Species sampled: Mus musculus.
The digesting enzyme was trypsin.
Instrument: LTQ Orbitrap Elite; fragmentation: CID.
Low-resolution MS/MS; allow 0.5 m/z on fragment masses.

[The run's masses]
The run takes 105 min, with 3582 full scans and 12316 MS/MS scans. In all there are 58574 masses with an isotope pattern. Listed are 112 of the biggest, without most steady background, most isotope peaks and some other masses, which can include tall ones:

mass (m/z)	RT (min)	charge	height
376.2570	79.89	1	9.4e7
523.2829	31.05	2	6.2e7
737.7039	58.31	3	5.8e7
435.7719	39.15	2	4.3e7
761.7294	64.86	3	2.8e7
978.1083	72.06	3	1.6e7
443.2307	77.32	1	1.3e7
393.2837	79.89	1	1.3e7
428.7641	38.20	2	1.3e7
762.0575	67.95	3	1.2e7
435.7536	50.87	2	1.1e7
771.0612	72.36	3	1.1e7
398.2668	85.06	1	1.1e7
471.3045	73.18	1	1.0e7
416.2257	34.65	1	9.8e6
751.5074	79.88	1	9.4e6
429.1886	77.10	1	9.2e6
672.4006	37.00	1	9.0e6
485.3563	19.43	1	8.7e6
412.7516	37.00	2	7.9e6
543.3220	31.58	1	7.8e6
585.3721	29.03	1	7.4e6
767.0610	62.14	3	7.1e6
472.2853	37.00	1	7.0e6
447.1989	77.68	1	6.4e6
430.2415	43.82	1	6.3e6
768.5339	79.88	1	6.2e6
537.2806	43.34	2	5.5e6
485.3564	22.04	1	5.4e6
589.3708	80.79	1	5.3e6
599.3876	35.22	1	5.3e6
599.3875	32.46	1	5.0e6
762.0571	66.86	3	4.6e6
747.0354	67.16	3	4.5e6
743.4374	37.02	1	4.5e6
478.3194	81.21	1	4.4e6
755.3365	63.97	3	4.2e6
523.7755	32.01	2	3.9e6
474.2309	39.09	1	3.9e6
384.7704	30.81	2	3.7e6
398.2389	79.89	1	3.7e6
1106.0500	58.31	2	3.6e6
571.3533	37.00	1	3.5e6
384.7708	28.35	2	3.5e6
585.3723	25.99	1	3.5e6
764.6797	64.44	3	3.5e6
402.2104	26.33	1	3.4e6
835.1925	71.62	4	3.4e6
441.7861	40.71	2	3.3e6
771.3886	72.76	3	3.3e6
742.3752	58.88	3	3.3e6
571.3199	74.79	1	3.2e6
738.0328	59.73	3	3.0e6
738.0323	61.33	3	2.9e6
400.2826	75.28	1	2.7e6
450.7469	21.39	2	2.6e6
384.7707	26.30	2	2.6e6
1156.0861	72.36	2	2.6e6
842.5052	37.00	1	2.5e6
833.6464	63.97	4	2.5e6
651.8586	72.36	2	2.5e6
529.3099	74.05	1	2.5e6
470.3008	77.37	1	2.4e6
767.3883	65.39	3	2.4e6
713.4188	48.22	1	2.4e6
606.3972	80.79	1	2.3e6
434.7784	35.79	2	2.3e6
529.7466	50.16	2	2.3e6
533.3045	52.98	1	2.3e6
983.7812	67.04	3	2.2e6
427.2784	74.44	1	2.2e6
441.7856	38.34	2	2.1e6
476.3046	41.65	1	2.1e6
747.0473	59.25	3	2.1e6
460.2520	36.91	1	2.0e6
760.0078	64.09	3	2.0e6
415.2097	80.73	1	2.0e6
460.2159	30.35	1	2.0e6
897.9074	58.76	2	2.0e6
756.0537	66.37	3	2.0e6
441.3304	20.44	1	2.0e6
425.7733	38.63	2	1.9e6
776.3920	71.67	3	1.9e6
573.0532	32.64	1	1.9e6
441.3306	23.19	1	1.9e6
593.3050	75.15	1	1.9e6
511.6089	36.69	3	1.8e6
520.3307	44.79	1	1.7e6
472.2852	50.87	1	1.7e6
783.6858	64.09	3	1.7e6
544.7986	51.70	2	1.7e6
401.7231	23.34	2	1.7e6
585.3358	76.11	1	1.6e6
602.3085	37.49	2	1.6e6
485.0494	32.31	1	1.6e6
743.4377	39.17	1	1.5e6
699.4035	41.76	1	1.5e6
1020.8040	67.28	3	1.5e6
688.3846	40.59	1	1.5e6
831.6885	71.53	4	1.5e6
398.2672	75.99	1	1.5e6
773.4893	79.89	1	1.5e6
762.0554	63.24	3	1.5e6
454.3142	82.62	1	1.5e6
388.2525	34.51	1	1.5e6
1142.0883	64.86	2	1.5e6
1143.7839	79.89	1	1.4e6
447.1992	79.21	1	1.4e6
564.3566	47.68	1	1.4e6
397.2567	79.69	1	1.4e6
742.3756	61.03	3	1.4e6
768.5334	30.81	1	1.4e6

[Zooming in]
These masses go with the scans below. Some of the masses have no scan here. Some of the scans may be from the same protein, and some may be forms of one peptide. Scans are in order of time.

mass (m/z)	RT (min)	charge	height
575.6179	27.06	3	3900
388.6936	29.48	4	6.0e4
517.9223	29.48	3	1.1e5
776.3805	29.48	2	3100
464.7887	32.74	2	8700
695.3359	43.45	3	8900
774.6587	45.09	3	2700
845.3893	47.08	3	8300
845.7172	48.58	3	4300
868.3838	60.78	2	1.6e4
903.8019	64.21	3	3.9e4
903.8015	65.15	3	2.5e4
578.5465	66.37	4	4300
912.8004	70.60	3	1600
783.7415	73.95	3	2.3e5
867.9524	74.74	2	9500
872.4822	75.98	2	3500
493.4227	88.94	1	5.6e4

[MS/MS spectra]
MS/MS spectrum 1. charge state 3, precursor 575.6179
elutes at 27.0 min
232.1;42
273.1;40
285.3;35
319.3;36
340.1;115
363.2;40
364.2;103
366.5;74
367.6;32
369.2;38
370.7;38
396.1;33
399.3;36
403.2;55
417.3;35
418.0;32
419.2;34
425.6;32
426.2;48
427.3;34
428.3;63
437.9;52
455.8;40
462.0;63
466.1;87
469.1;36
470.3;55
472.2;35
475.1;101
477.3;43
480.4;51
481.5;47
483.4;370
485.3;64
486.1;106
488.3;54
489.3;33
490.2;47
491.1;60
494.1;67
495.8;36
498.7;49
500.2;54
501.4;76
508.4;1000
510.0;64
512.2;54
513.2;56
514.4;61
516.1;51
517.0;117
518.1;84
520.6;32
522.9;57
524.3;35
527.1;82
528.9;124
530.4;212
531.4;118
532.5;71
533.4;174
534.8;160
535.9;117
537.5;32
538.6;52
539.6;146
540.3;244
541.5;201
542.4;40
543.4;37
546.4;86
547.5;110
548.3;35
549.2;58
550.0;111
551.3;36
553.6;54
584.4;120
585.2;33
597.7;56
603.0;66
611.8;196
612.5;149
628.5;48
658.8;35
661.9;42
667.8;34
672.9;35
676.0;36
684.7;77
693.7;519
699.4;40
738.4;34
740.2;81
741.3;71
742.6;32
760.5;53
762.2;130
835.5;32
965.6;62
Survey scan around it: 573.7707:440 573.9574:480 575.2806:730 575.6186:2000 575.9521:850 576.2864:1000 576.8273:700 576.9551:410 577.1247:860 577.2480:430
Suggested sequence: TTHYGSLPQK[Formyl]SQHGR, 75%; else TTHYGSLPQKS[Formyl]QHGR, 10%
The peaks do not settle the modification site.
Protein: Isoform 4 of Myelin basic protein (Mbp, P04370-4) (or a close relative)
Annotation (top candidate): 232.1 = y2, 369.2 = y3, 584.4 = y5, 740.2 = y6, 965.6 = y8, 483.4 = y8^2+, 539.6 = y9^2+, 611.8 = y11^2+, 693.7 = y12^2+, 762.2 = y13^2+, 508.4 = y13^3+, 340.1 = b3, 760.5 = b7, 585.2 = y5 13C

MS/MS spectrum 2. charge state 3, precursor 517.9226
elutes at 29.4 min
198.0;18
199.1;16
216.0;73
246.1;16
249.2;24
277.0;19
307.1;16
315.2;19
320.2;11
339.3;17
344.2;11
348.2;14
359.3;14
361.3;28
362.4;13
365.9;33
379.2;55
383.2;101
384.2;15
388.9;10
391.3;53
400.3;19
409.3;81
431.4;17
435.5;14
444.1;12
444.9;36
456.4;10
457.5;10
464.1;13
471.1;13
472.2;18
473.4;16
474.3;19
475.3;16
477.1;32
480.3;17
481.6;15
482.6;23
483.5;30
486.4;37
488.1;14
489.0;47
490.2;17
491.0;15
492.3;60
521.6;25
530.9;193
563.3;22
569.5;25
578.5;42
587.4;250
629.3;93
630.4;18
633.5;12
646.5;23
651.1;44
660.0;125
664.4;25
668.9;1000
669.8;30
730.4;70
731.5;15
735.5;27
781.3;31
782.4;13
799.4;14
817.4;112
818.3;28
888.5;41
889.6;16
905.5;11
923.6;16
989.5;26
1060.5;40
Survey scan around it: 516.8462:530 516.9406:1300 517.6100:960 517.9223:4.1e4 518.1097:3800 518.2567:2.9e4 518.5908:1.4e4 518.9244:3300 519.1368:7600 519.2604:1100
Suggested sequence: SKYLATASTMDHAR, 99%
Protein: Isoform 4 of Myelin basic protein (Mbp, P04370-4) (or a close relative)
Annotation: 383.2 = y3, 629.3 = y5, 730.4 = y6, 817.4 = y7, 409.3 = y7^2+, 888.5 = y8, 444.9 = y8^2+, 989.5 = y9, 1060.5 = y10, 530.9 = y10^2+, 587.4 = y11^2+, 668.9 = y12^2+, 216.0 = b2, 379.2 = b3, 492.3 = b4, 563.3 = b5, 664.4 = b6, 735.5 = b7, 660.0 = y12-H2O^2+, 361.3 = b3-H2O, 384.2 = y3 13C, 630.4 = y5 13C, 731.5 = y6 13C, 818.3 = y7 13C, 889.6 = y8 13C

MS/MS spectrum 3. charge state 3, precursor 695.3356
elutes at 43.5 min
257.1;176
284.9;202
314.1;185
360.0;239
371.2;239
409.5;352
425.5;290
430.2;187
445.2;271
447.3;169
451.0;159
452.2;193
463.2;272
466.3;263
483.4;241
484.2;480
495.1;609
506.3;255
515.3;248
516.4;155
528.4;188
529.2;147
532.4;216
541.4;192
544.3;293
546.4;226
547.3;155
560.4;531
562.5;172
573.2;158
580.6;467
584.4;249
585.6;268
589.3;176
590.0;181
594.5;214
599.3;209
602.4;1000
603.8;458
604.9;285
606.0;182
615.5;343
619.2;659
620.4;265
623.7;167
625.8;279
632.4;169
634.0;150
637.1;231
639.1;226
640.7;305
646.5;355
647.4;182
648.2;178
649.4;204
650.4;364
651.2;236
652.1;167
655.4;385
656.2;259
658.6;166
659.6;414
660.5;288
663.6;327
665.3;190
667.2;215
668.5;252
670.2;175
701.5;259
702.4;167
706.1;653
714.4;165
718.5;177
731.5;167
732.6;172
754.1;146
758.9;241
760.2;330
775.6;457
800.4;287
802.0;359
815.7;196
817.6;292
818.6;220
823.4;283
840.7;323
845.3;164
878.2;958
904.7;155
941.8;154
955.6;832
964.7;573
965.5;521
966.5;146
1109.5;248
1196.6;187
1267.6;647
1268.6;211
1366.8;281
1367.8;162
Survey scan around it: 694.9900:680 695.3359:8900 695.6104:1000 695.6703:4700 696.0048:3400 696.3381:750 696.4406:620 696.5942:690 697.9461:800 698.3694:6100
Suggested sequence: [Formyl]-GGGGGGFRGFSSGSAVVSGGSRR, 85%; else something unlisted, 15%
Protein: Keratin, type II cytoskeletal 2 epidermal (KRT2, P35908, Homo sapiens) (or a close relative), a common contaminant
Annotation: 532.4 = y5, 619.2 = y6, 718.5 = y7, 817.6 = y8, 409.5 = y8^2+, 560.4 = y12^2+, 603.8 = y13^2+, 706.1 = y15^2+, 257.1 = b4, 314.1 = b5, 371.2 = b6, 731.5 = b9, 878.2 = b10, 483.4 = b11^2+, 1109.5 = b13, 1196.6 = b14, 1267.6 = b15, 1366.8 = b16, 955.6 = b22^2+, 515.3 = y5-NH3, 800.4 = y8-NH3, 620.4 = y6 13C, 1268.6 = b15 13C, 1367.8 = b16 13C

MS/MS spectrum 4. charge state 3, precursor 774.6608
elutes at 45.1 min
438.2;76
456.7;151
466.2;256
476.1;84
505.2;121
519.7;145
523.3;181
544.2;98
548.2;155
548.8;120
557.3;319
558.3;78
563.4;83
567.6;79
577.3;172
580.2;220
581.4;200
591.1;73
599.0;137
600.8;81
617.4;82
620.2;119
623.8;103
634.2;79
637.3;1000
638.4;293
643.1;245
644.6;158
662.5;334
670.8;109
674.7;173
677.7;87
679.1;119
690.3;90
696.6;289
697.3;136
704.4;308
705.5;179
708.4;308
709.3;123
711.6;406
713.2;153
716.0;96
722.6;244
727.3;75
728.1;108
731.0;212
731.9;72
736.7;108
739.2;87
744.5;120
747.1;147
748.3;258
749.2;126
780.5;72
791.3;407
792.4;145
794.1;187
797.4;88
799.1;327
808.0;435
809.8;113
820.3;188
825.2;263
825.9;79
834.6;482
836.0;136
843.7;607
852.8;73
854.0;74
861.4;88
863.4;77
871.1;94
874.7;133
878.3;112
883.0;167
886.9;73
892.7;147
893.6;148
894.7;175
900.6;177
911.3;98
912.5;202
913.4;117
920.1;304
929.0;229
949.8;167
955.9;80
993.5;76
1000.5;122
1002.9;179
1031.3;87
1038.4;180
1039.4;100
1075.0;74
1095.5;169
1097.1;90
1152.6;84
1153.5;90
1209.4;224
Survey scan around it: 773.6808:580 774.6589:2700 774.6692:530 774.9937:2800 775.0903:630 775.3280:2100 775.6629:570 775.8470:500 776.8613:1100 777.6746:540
Suggested sequence: [Formyl]-SGGGGGRFSSC[Carbamidomethyl]GGGGGSFGAGGGFGSR, 85%; else something unlisted, 15%
Protein: Keratin, type II cytoskeletal 1 (KRT1, P04264, Homo sapiens) (or a close relative), a common contaminant
Annotation: 466.2 = y4, 523.3 = y5, 580.2 = y6, 637.3 = y7, 708.4 = y8, 912.5 = y10, 643.1 = y16^2+, 809.8 = y19^2+, 704.4 = b8, 791.3 = b9, 878.3 = b10, 1038.4 = b11, 1209.4 = b14, 662.5 = b16^2+, 808.0 = b19^2+, 843.7 = b20^2+, 900.6 = b22^2+, 929.0 = b23^2+, 505.2 = y5-H2O, 690.3 = y8-H2O, 748.3 = y9-NH3, 993.5 = b24-H2O^2+, 557.3 = y13^2+ or b7, 638.4 = y7 13C, 705.5 = b8 13C, 709.3 = y8 13C, 749.2 = y9-NH3 13C, 792.4 = b9 13C, 913.4 = y10 13C

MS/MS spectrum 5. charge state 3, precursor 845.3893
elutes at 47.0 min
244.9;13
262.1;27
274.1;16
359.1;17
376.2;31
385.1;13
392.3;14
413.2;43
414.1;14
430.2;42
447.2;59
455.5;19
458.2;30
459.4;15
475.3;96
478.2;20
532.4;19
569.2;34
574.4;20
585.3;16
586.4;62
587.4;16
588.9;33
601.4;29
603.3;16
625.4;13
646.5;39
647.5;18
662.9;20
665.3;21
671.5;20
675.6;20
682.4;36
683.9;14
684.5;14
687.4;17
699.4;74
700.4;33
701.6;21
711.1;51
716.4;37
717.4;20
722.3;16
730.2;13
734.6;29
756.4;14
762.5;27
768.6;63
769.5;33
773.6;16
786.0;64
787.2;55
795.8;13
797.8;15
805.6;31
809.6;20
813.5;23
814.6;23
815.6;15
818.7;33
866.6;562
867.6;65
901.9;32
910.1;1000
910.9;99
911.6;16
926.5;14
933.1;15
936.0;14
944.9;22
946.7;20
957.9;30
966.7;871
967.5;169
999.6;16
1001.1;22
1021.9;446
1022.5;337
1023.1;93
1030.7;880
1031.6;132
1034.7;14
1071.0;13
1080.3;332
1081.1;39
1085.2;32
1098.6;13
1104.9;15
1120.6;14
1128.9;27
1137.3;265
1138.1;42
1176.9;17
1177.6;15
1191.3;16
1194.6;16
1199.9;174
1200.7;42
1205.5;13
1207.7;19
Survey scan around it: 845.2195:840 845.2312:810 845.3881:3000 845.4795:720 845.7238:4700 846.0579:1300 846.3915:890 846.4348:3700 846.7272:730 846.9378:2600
Suggested sequence: FNNVQLSPVDEDREETEEEVR, 99%
Protein: Isoform 3 of H(+)/Cl(-) exchange transporter 3 (Clcn3, P51791-3)
Annotation: 762.5 = y6, 646.5 = y10^2+, 768.6 = y12^2+, 866.6 = y14^2+, 910.1 = y15^2+, 966.7 = y16^2+, 1030.7 = y17^2+, 1080.3 = y18^2+, 1137.3 = y19^2+, 262.1 = b2, 376.2 = b3, 475.3 = b4, 716.4 = b6, 458.2 = b4-NH3, 699.4 = b6-NH3, 700.4 = b6-NH3 13C, 717.4 = b6 13C

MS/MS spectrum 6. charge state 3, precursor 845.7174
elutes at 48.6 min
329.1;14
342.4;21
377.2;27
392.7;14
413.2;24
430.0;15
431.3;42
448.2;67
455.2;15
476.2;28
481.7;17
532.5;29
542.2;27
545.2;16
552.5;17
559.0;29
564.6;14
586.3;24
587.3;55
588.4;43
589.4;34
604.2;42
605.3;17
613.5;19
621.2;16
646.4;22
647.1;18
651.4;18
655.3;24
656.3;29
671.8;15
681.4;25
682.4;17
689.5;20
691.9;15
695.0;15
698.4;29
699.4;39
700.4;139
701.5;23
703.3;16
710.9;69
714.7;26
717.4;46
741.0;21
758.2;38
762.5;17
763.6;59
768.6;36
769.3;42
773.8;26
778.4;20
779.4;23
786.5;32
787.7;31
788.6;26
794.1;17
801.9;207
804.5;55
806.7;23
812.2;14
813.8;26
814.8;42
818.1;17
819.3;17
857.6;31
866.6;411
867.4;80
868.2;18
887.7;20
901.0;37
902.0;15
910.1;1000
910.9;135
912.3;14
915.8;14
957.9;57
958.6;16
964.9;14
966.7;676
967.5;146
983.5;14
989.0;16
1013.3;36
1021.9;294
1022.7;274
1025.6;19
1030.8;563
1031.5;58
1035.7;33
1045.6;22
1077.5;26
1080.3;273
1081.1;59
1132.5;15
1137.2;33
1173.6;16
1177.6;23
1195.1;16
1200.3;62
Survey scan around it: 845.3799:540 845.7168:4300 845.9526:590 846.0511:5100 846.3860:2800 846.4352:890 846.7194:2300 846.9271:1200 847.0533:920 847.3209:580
Relative to scan 5, the neutral mass is about 0.98 Da heavier. Shared peaks include that scan's y10^2+, y12^2+, y14^2+, y15^2+, y16^2+, y17^2+, y18^2+ and y19^2+.
Suggested sequence: FN[Deamidated]NVQLSPVDEDREETEEEVR, 60%; else FNN[Deamidated]VQLSPVDEDREETEEEVR, 30%
The peaks do not settle the modification site.
Protein: Isoform 3 of H(+)/Cl(-) exchange transporter 3 (Clcn3, P51791-3)
Annotation (top candidate): 646.4 = y10^2+, 710.9 = y11^2+, 768.6 = y12^2+, 866.6 = y14^2+, 910.1 = y15^2+, 966.7 = y16^2+, 1030.8 = y17^2+, 1080.3 = y18^2+, 1137.2 = y19^2+, 377.2 = b3, 476.2 = b4, 604.2 = b5, 717.4 = b6, 804.5 = b7, 586.3 = b5-H2O, 587.3 = b5-NH3, 700.4 = b6-NH3, 1021.9 = y17-H2O^2+ or y17-NH3^2+, 605.3 = b5 13C, 701.5 = b6-NH3 13C

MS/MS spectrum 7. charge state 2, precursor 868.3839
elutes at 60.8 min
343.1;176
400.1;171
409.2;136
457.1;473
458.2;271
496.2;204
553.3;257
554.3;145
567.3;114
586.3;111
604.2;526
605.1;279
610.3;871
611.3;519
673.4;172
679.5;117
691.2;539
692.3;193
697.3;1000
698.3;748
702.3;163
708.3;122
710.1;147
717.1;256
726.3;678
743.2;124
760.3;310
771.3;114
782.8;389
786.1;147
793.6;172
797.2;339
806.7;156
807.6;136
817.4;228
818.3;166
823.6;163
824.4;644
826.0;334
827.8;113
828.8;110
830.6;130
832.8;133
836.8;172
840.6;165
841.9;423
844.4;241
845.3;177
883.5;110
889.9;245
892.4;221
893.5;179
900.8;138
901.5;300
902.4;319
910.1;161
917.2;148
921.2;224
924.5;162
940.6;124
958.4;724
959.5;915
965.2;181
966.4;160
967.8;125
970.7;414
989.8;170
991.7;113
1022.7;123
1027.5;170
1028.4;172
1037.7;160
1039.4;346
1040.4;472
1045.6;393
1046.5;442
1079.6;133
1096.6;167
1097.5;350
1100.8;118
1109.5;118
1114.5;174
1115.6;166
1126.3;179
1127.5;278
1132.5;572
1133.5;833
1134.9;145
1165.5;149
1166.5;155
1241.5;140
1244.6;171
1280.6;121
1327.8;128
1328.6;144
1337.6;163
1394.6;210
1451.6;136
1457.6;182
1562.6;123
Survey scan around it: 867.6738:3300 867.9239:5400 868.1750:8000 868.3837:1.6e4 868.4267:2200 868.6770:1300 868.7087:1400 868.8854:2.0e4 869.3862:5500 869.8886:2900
Suggested sequence: [Formyl]-GSLGGGFSSGGFSGGSFSR, 85%; else something unlisted, 15%
Protein: Keratin, type I cytoskeletal 10 (KRT10, P13645, Homo sapiens) (or a close relative), a common contaminant
Annotation: 409.2 = y3, 496.2 = y4, 553.3 = y5, 610.3 = y6, 697.3 = y7, 844.4 = y8, 958.4 = y10, 1045.6 = y11, 1132.5 = y12, 726.3 = y16^2+, 782.8 = y17^2+, 826.0 = y18^2+, 343.1 = b4, 400.1 = b5, 457.1 = b6, 604.2 = b7, 691.2 = b8, 892.4 = b11, 1039.4 = b12, 1027.5 = y11-H2O, 1028.4 = y11-NH3, 1114.5 = y12-H2O, 586.3 = b7-H2O, 760.3 = b9-H2O, 1165.5 = b14-H2O, 605.1 = b7 13C, 692.3 = b8 13C

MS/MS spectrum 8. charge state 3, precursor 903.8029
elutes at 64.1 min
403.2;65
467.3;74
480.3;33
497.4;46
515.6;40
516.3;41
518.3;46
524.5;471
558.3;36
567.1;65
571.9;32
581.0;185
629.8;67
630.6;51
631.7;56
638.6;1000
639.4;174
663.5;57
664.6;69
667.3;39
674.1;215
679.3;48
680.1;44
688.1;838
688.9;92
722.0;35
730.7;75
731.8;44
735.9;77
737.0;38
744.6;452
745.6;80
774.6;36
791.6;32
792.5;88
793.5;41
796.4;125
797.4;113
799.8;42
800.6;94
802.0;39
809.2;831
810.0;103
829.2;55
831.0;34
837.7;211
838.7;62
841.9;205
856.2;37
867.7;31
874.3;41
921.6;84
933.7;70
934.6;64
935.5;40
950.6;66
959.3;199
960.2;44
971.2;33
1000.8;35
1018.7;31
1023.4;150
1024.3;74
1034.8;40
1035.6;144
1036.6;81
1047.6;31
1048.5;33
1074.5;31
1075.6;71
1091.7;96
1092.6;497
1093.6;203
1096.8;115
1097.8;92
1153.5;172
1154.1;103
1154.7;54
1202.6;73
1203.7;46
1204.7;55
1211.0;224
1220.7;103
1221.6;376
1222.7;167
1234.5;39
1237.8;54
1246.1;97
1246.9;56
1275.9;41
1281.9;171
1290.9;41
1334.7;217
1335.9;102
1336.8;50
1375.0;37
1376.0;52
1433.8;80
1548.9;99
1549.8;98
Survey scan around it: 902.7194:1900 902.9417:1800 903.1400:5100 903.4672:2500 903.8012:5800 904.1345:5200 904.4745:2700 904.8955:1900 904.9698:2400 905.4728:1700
Suggested sequence: IQVRLGEHNIN[Deamidated]VLEGNEQFVNSAK, 65%; else IQVRLGEHN[Deamidated]INVLEGNEQFVNSAK, 30%
The peaks do not settle the modification site.
Protein: Trypsin-4 (Try4, Q9R0T7) (or a close relative)
Annotation (top candidate): 518.3 = y5, 497.4 = b4, 796.4 = b7, 933.7 = b8, 1047.6 = b9, 524.5 = b9^2+, 581.0 = b10^2+, 1275.9 = b11, 638.6 = b11^2+, 1375.0 = b12, 688.1 = b12^2+, 744.6 = b13^2+, 809.2 = b14^2+, 837.7 = b15^2+, 959.3 = b17^2+, 1023.4 = b18^2+, 1096.8 = b19^2+, 1246.9 = b22^2+, 1075.6 = y10-H2O, 480.3 = b4-NH3

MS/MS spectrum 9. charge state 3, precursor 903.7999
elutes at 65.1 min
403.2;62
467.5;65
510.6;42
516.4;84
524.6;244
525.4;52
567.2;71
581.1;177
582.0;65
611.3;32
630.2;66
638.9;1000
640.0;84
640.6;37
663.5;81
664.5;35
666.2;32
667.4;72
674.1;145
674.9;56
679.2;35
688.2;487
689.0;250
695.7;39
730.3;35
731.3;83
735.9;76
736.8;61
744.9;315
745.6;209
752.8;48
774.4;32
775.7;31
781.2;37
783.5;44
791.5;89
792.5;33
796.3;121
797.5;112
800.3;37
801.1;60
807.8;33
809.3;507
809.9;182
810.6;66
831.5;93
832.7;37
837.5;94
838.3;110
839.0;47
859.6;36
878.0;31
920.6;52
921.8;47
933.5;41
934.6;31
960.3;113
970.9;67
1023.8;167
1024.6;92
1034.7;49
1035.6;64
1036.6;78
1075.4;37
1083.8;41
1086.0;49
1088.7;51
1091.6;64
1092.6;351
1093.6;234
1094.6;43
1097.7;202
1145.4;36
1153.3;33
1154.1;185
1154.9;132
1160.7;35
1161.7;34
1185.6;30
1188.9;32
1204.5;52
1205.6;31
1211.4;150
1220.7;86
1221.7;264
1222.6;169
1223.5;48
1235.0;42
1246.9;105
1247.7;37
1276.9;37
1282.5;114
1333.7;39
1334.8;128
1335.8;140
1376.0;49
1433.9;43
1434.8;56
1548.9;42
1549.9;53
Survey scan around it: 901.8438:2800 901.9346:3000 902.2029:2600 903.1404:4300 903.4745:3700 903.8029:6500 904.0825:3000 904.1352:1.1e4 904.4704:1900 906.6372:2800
Suggested sequence: IQVRLGEHN[Deamidated]INVLEGNEQFVNSAK, 55%; else IQ[Deamidated]VRLGEHNINVLEGNEQFVNSAK, 15%; else IQVRLGEHNIN[Deamidated]VLEGNEQFVNSAK, 15%; else LQVRLGEHNIDVLEGGEQFIDAEK, 10%
Protein: Trypsin-4 (Try4, Q9R0T7) (or a close relative)
Annotation (top candidate): 1036.6 = y9, 1335.8 = y12, 1434.8 = y13, 1548.9 = y14, 831.5 = y15^2+, 667.4 = b6, 933.5 = b8, 688.2 = b12^2+, 744.9 = b13^2+, 809.3 = b14^2+, 837.5 = b15^2+, 1246.9 = b22^2+, 1282.5 = b23^2+, 934.6 = b8 13C

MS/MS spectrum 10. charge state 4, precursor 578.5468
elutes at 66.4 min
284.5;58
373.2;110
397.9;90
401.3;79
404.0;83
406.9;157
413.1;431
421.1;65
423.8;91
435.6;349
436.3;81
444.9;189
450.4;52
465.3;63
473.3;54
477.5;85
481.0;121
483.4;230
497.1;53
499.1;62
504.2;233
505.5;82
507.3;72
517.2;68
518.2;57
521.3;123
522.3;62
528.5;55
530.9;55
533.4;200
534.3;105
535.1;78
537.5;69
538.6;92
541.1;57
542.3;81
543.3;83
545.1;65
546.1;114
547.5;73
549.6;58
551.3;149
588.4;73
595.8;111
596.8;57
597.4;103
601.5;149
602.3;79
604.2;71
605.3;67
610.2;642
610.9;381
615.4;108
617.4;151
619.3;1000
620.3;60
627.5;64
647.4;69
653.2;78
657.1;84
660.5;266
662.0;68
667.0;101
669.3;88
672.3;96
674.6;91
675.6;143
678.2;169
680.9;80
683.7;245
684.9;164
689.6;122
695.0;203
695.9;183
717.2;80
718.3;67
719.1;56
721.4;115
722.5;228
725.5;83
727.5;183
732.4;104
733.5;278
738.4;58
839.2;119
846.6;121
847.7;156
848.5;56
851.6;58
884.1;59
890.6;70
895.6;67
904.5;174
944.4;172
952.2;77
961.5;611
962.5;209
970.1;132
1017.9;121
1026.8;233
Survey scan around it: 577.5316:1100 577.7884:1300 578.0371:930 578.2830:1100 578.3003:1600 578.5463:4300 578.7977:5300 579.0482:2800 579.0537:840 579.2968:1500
Suggested sequence: none found

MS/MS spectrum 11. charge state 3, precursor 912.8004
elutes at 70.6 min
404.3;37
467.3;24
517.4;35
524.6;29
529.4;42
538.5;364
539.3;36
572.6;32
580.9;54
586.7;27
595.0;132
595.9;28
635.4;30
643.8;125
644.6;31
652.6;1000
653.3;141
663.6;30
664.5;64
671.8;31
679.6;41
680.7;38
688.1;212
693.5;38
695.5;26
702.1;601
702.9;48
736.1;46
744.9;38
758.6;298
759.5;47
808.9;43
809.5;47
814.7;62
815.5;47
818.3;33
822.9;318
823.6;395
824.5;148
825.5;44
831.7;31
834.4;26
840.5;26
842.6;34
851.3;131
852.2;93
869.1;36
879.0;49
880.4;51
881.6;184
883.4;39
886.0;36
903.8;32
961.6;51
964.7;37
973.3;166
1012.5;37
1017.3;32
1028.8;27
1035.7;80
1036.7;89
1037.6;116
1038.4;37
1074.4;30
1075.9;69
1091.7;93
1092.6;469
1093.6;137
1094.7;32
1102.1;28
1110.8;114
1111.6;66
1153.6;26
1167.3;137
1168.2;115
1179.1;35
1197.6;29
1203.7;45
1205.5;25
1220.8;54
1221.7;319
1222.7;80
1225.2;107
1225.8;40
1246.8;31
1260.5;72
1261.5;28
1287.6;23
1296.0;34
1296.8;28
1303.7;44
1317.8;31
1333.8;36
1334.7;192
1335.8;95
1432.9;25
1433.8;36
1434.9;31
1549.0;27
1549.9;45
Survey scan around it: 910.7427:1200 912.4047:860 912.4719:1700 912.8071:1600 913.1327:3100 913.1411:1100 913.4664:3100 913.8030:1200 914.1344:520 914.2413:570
Suggested sequence: [Formyl]-IQVRLGEHNINVLEGNEQFVNSAK, 85%; else something unlisted, 15%
Protein: Trypsin-4 (Try4, Q9R0T7) (or a close relative)
Annotation: 831.7 = y15^2+, 695.5 = b6, 961.6 = b8, 538.5 = b9^2+, 595.0 = b10^2+, 822.9 = b14^2+, 851.3 = b15^2+, 1225.2 = y22-H2O^2+, 1036.7 = y9 or b18^2+

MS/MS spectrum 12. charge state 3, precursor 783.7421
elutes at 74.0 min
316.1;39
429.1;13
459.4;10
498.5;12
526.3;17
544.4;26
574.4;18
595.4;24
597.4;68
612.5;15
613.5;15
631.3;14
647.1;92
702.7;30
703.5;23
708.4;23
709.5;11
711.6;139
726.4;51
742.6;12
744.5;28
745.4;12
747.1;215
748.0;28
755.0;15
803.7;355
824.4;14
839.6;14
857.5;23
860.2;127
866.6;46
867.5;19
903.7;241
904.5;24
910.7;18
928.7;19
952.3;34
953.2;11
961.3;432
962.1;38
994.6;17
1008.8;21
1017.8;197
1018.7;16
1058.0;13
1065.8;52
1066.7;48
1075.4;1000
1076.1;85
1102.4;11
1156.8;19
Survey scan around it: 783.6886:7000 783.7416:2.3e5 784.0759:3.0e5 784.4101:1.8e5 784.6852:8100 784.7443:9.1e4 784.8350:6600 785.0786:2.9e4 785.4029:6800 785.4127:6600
Suggested sequence: SLDLDSIIAEVKAQYEDIAQK, 99%
Protein: Keratin, type II cytoskeletal 1 (KRT1, P04264, Homo sapiens) (or a close relative), a common contaminant
Annotation: 866.6 = y7, 1065.8 = y9, 597.4 = y10^2+, 647.1 = y11^2+, 711.6 = y12^2+, 747.1 = y13^2+, 803.7 = y14^2+, 860.2 = y15^2+, 903.7 = y16^2+, 961.3 = y17^2+, 1017.8 = y18^2+, 1075.4 = y19^2+, 544.4 = b5, 744.5 = b7, 857.5 = b8, 1156.8 = b11, 702.7 = y12-H2O^2+, 1008.8 = y18-H2O^2+, 726.4 = b7-H2O, 745.4 = b7 13C, 867.5 = y7 13C

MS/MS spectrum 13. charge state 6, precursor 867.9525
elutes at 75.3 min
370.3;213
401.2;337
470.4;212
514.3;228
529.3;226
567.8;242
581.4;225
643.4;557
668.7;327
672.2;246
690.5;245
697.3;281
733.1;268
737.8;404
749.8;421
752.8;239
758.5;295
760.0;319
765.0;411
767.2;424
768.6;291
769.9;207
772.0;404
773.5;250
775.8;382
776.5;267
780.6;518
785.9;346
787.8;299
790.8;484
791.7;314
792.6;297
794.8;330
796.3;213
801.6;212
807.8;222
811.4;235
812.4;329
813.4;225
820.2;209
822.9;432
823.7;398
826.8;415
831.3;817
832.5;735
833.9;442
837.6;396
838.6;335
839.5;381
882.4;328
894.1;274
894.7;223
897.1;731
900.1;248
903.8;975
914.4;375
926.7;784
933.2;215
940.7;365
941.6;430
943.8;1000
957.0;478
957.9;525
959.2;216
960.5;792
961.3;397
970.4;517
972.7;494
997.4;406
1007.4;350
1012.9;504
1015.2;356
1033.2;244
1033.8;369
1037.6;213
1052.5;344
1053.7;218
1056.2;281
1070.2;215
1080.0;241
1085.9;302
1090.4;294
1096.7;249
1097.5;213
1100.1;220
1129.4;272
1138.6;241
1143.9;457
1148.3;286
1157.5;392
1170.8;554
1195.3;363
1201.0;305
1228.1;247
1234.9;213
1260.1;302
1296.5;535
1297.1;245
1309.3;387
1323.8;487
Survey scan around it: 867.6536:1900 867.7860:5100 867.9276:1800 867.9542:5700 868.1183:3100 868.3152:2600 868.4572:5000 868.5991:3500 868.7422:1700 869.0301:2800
Suggested sequence: unidentified

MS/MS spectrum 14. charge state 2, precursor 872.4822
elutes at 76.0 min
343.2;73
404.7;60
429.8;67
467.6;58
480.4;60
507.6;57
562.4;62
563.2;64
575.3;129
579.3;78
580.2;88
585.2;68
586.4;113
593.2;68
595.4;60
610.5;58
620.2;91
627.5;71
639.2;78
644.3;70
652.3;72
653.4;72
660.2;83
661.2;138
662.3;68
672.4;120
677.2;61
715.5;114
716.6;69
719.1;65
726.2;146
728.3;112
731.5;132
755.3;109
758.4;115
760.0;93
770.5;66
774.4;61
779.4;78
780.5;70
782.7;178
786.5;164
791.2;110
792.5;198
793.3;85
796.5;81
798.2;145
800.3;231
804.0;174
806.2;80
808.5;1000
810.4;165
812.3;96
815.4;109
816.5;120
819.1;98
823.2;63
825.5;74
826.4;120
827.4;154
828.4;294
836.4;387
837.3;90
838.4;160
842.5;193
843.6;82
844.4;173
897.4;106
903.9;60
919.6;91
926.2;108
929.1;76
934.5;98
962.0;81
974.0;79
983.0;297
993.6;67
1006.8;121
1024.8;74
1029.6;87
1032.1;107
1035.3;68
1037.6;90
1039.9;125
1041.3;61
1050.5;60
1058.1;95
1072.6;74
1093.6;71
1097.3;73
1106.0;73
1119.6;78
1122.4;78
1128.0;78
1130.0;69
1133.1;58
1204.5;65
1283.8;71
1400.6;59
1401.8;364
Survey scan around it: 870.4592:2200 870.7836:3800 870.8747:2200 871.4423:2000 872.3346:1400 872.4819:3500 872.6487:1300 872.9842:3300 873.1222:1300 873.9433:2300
Suggested sequence: [Formyl]-LLIYLASNLESGVPAR, 35%; else something unlisted, 65%
Protein: Ig kappa chain V-III region PC 7175 (P01671), if the peptide is right
Annotation: 343.2 = y3, 586.4 = y6, 828.4 = y8, 644.3 = b5, 1401.8 = b13, 810.4 = y8-H2O, 774.4 = a7, 715.5 = b6 or y7, 1029.6 = y10 or b9

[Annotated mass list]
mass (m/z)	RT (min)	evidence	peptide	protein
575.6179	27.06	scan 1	TTHYGSLPQK[Formyl]SQHGR (site uncertain)	Mbp (or a close relative)
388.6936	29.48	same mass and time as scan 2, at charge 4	SKYLATASTMDHAR	Mbp (or a close relative)
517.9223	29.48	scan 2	SKYLATASTMDHAR	Mbp (or a close relative)
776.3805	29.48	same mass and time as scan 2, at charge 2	SKYLATASTMDHAR	Mbp (or a close relative)
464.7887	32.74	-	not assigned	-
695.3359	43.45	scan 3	[Formyl]-GGGGGGFRGFSSGSAVVSGGSRR	KRT2 of Homo sapiens (or a close relative), a contaminant
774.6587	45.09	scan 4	[Formyl]-SGGGGGRFSSC[Carbamidomethyl]GGGGGSFGAGGGFGSR	KRT1 of Homo sapiens (or a close relative), a contaminant
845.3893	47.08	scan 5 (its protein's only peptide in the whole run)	FNNVQLSPVDEDREETEEEVR	Clcn3 (rests on one peptide)
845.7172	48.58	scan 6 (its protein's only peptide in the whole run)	FN[Deamidated]NVQLSPVDEDREETEEEVR (site uncertain)	Clcn3 (rests on one peptide)
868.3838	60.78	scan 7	[Formyl]-GSLGGGFSSGGFSGGSFSR	KRT10 of Homo sapiens (or a close relative), a contaminant
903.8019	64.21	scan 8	IQVRLGEHNIN[Deamidated]VLEGNEQFVNSAK (site uncertain)	Try4 (or a close relative)
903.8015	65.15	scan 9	IQVRLGEHN[Deamidated]INVLEGNEQFVNSAK (modification uncertain)	Try4 (or a close relative)
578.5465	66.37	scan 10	not assigned	-
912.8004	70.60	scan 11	[Formyl]-IQVRLGEHNINVLEGNEQFVNSAK	Try4 (or a close relative)
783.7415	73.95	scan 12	SLDLDSIIAEVKAQYEDIAQK	KRT1 of Homo sapiens (or a close relative), a contaminant
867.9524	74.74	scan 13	not assigned	-
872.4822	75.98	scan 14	[Formyl]-LLIYLASNLESGVPAR (only a guess)	Ig kappa chain V-III region PC 7175 (P01671), if the peptide is right
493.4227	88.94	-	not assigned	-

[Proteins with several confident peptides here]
- Scans 1 and 2: 2 peptides of Isoform 4 of Myelin basic protein (Mbp, P04370-4). These scans cover residues 11-24 and 89-103 of its 195 residues. Each could also come from a close relative.
- Scans 4 and 12: 2 peptides of Keratin, type II cytoskeletal 1 (KRT1, P04264, Homo sapiens), a common contaminant. These scans cover residues 39-65 and 344-364 of its 644 residues.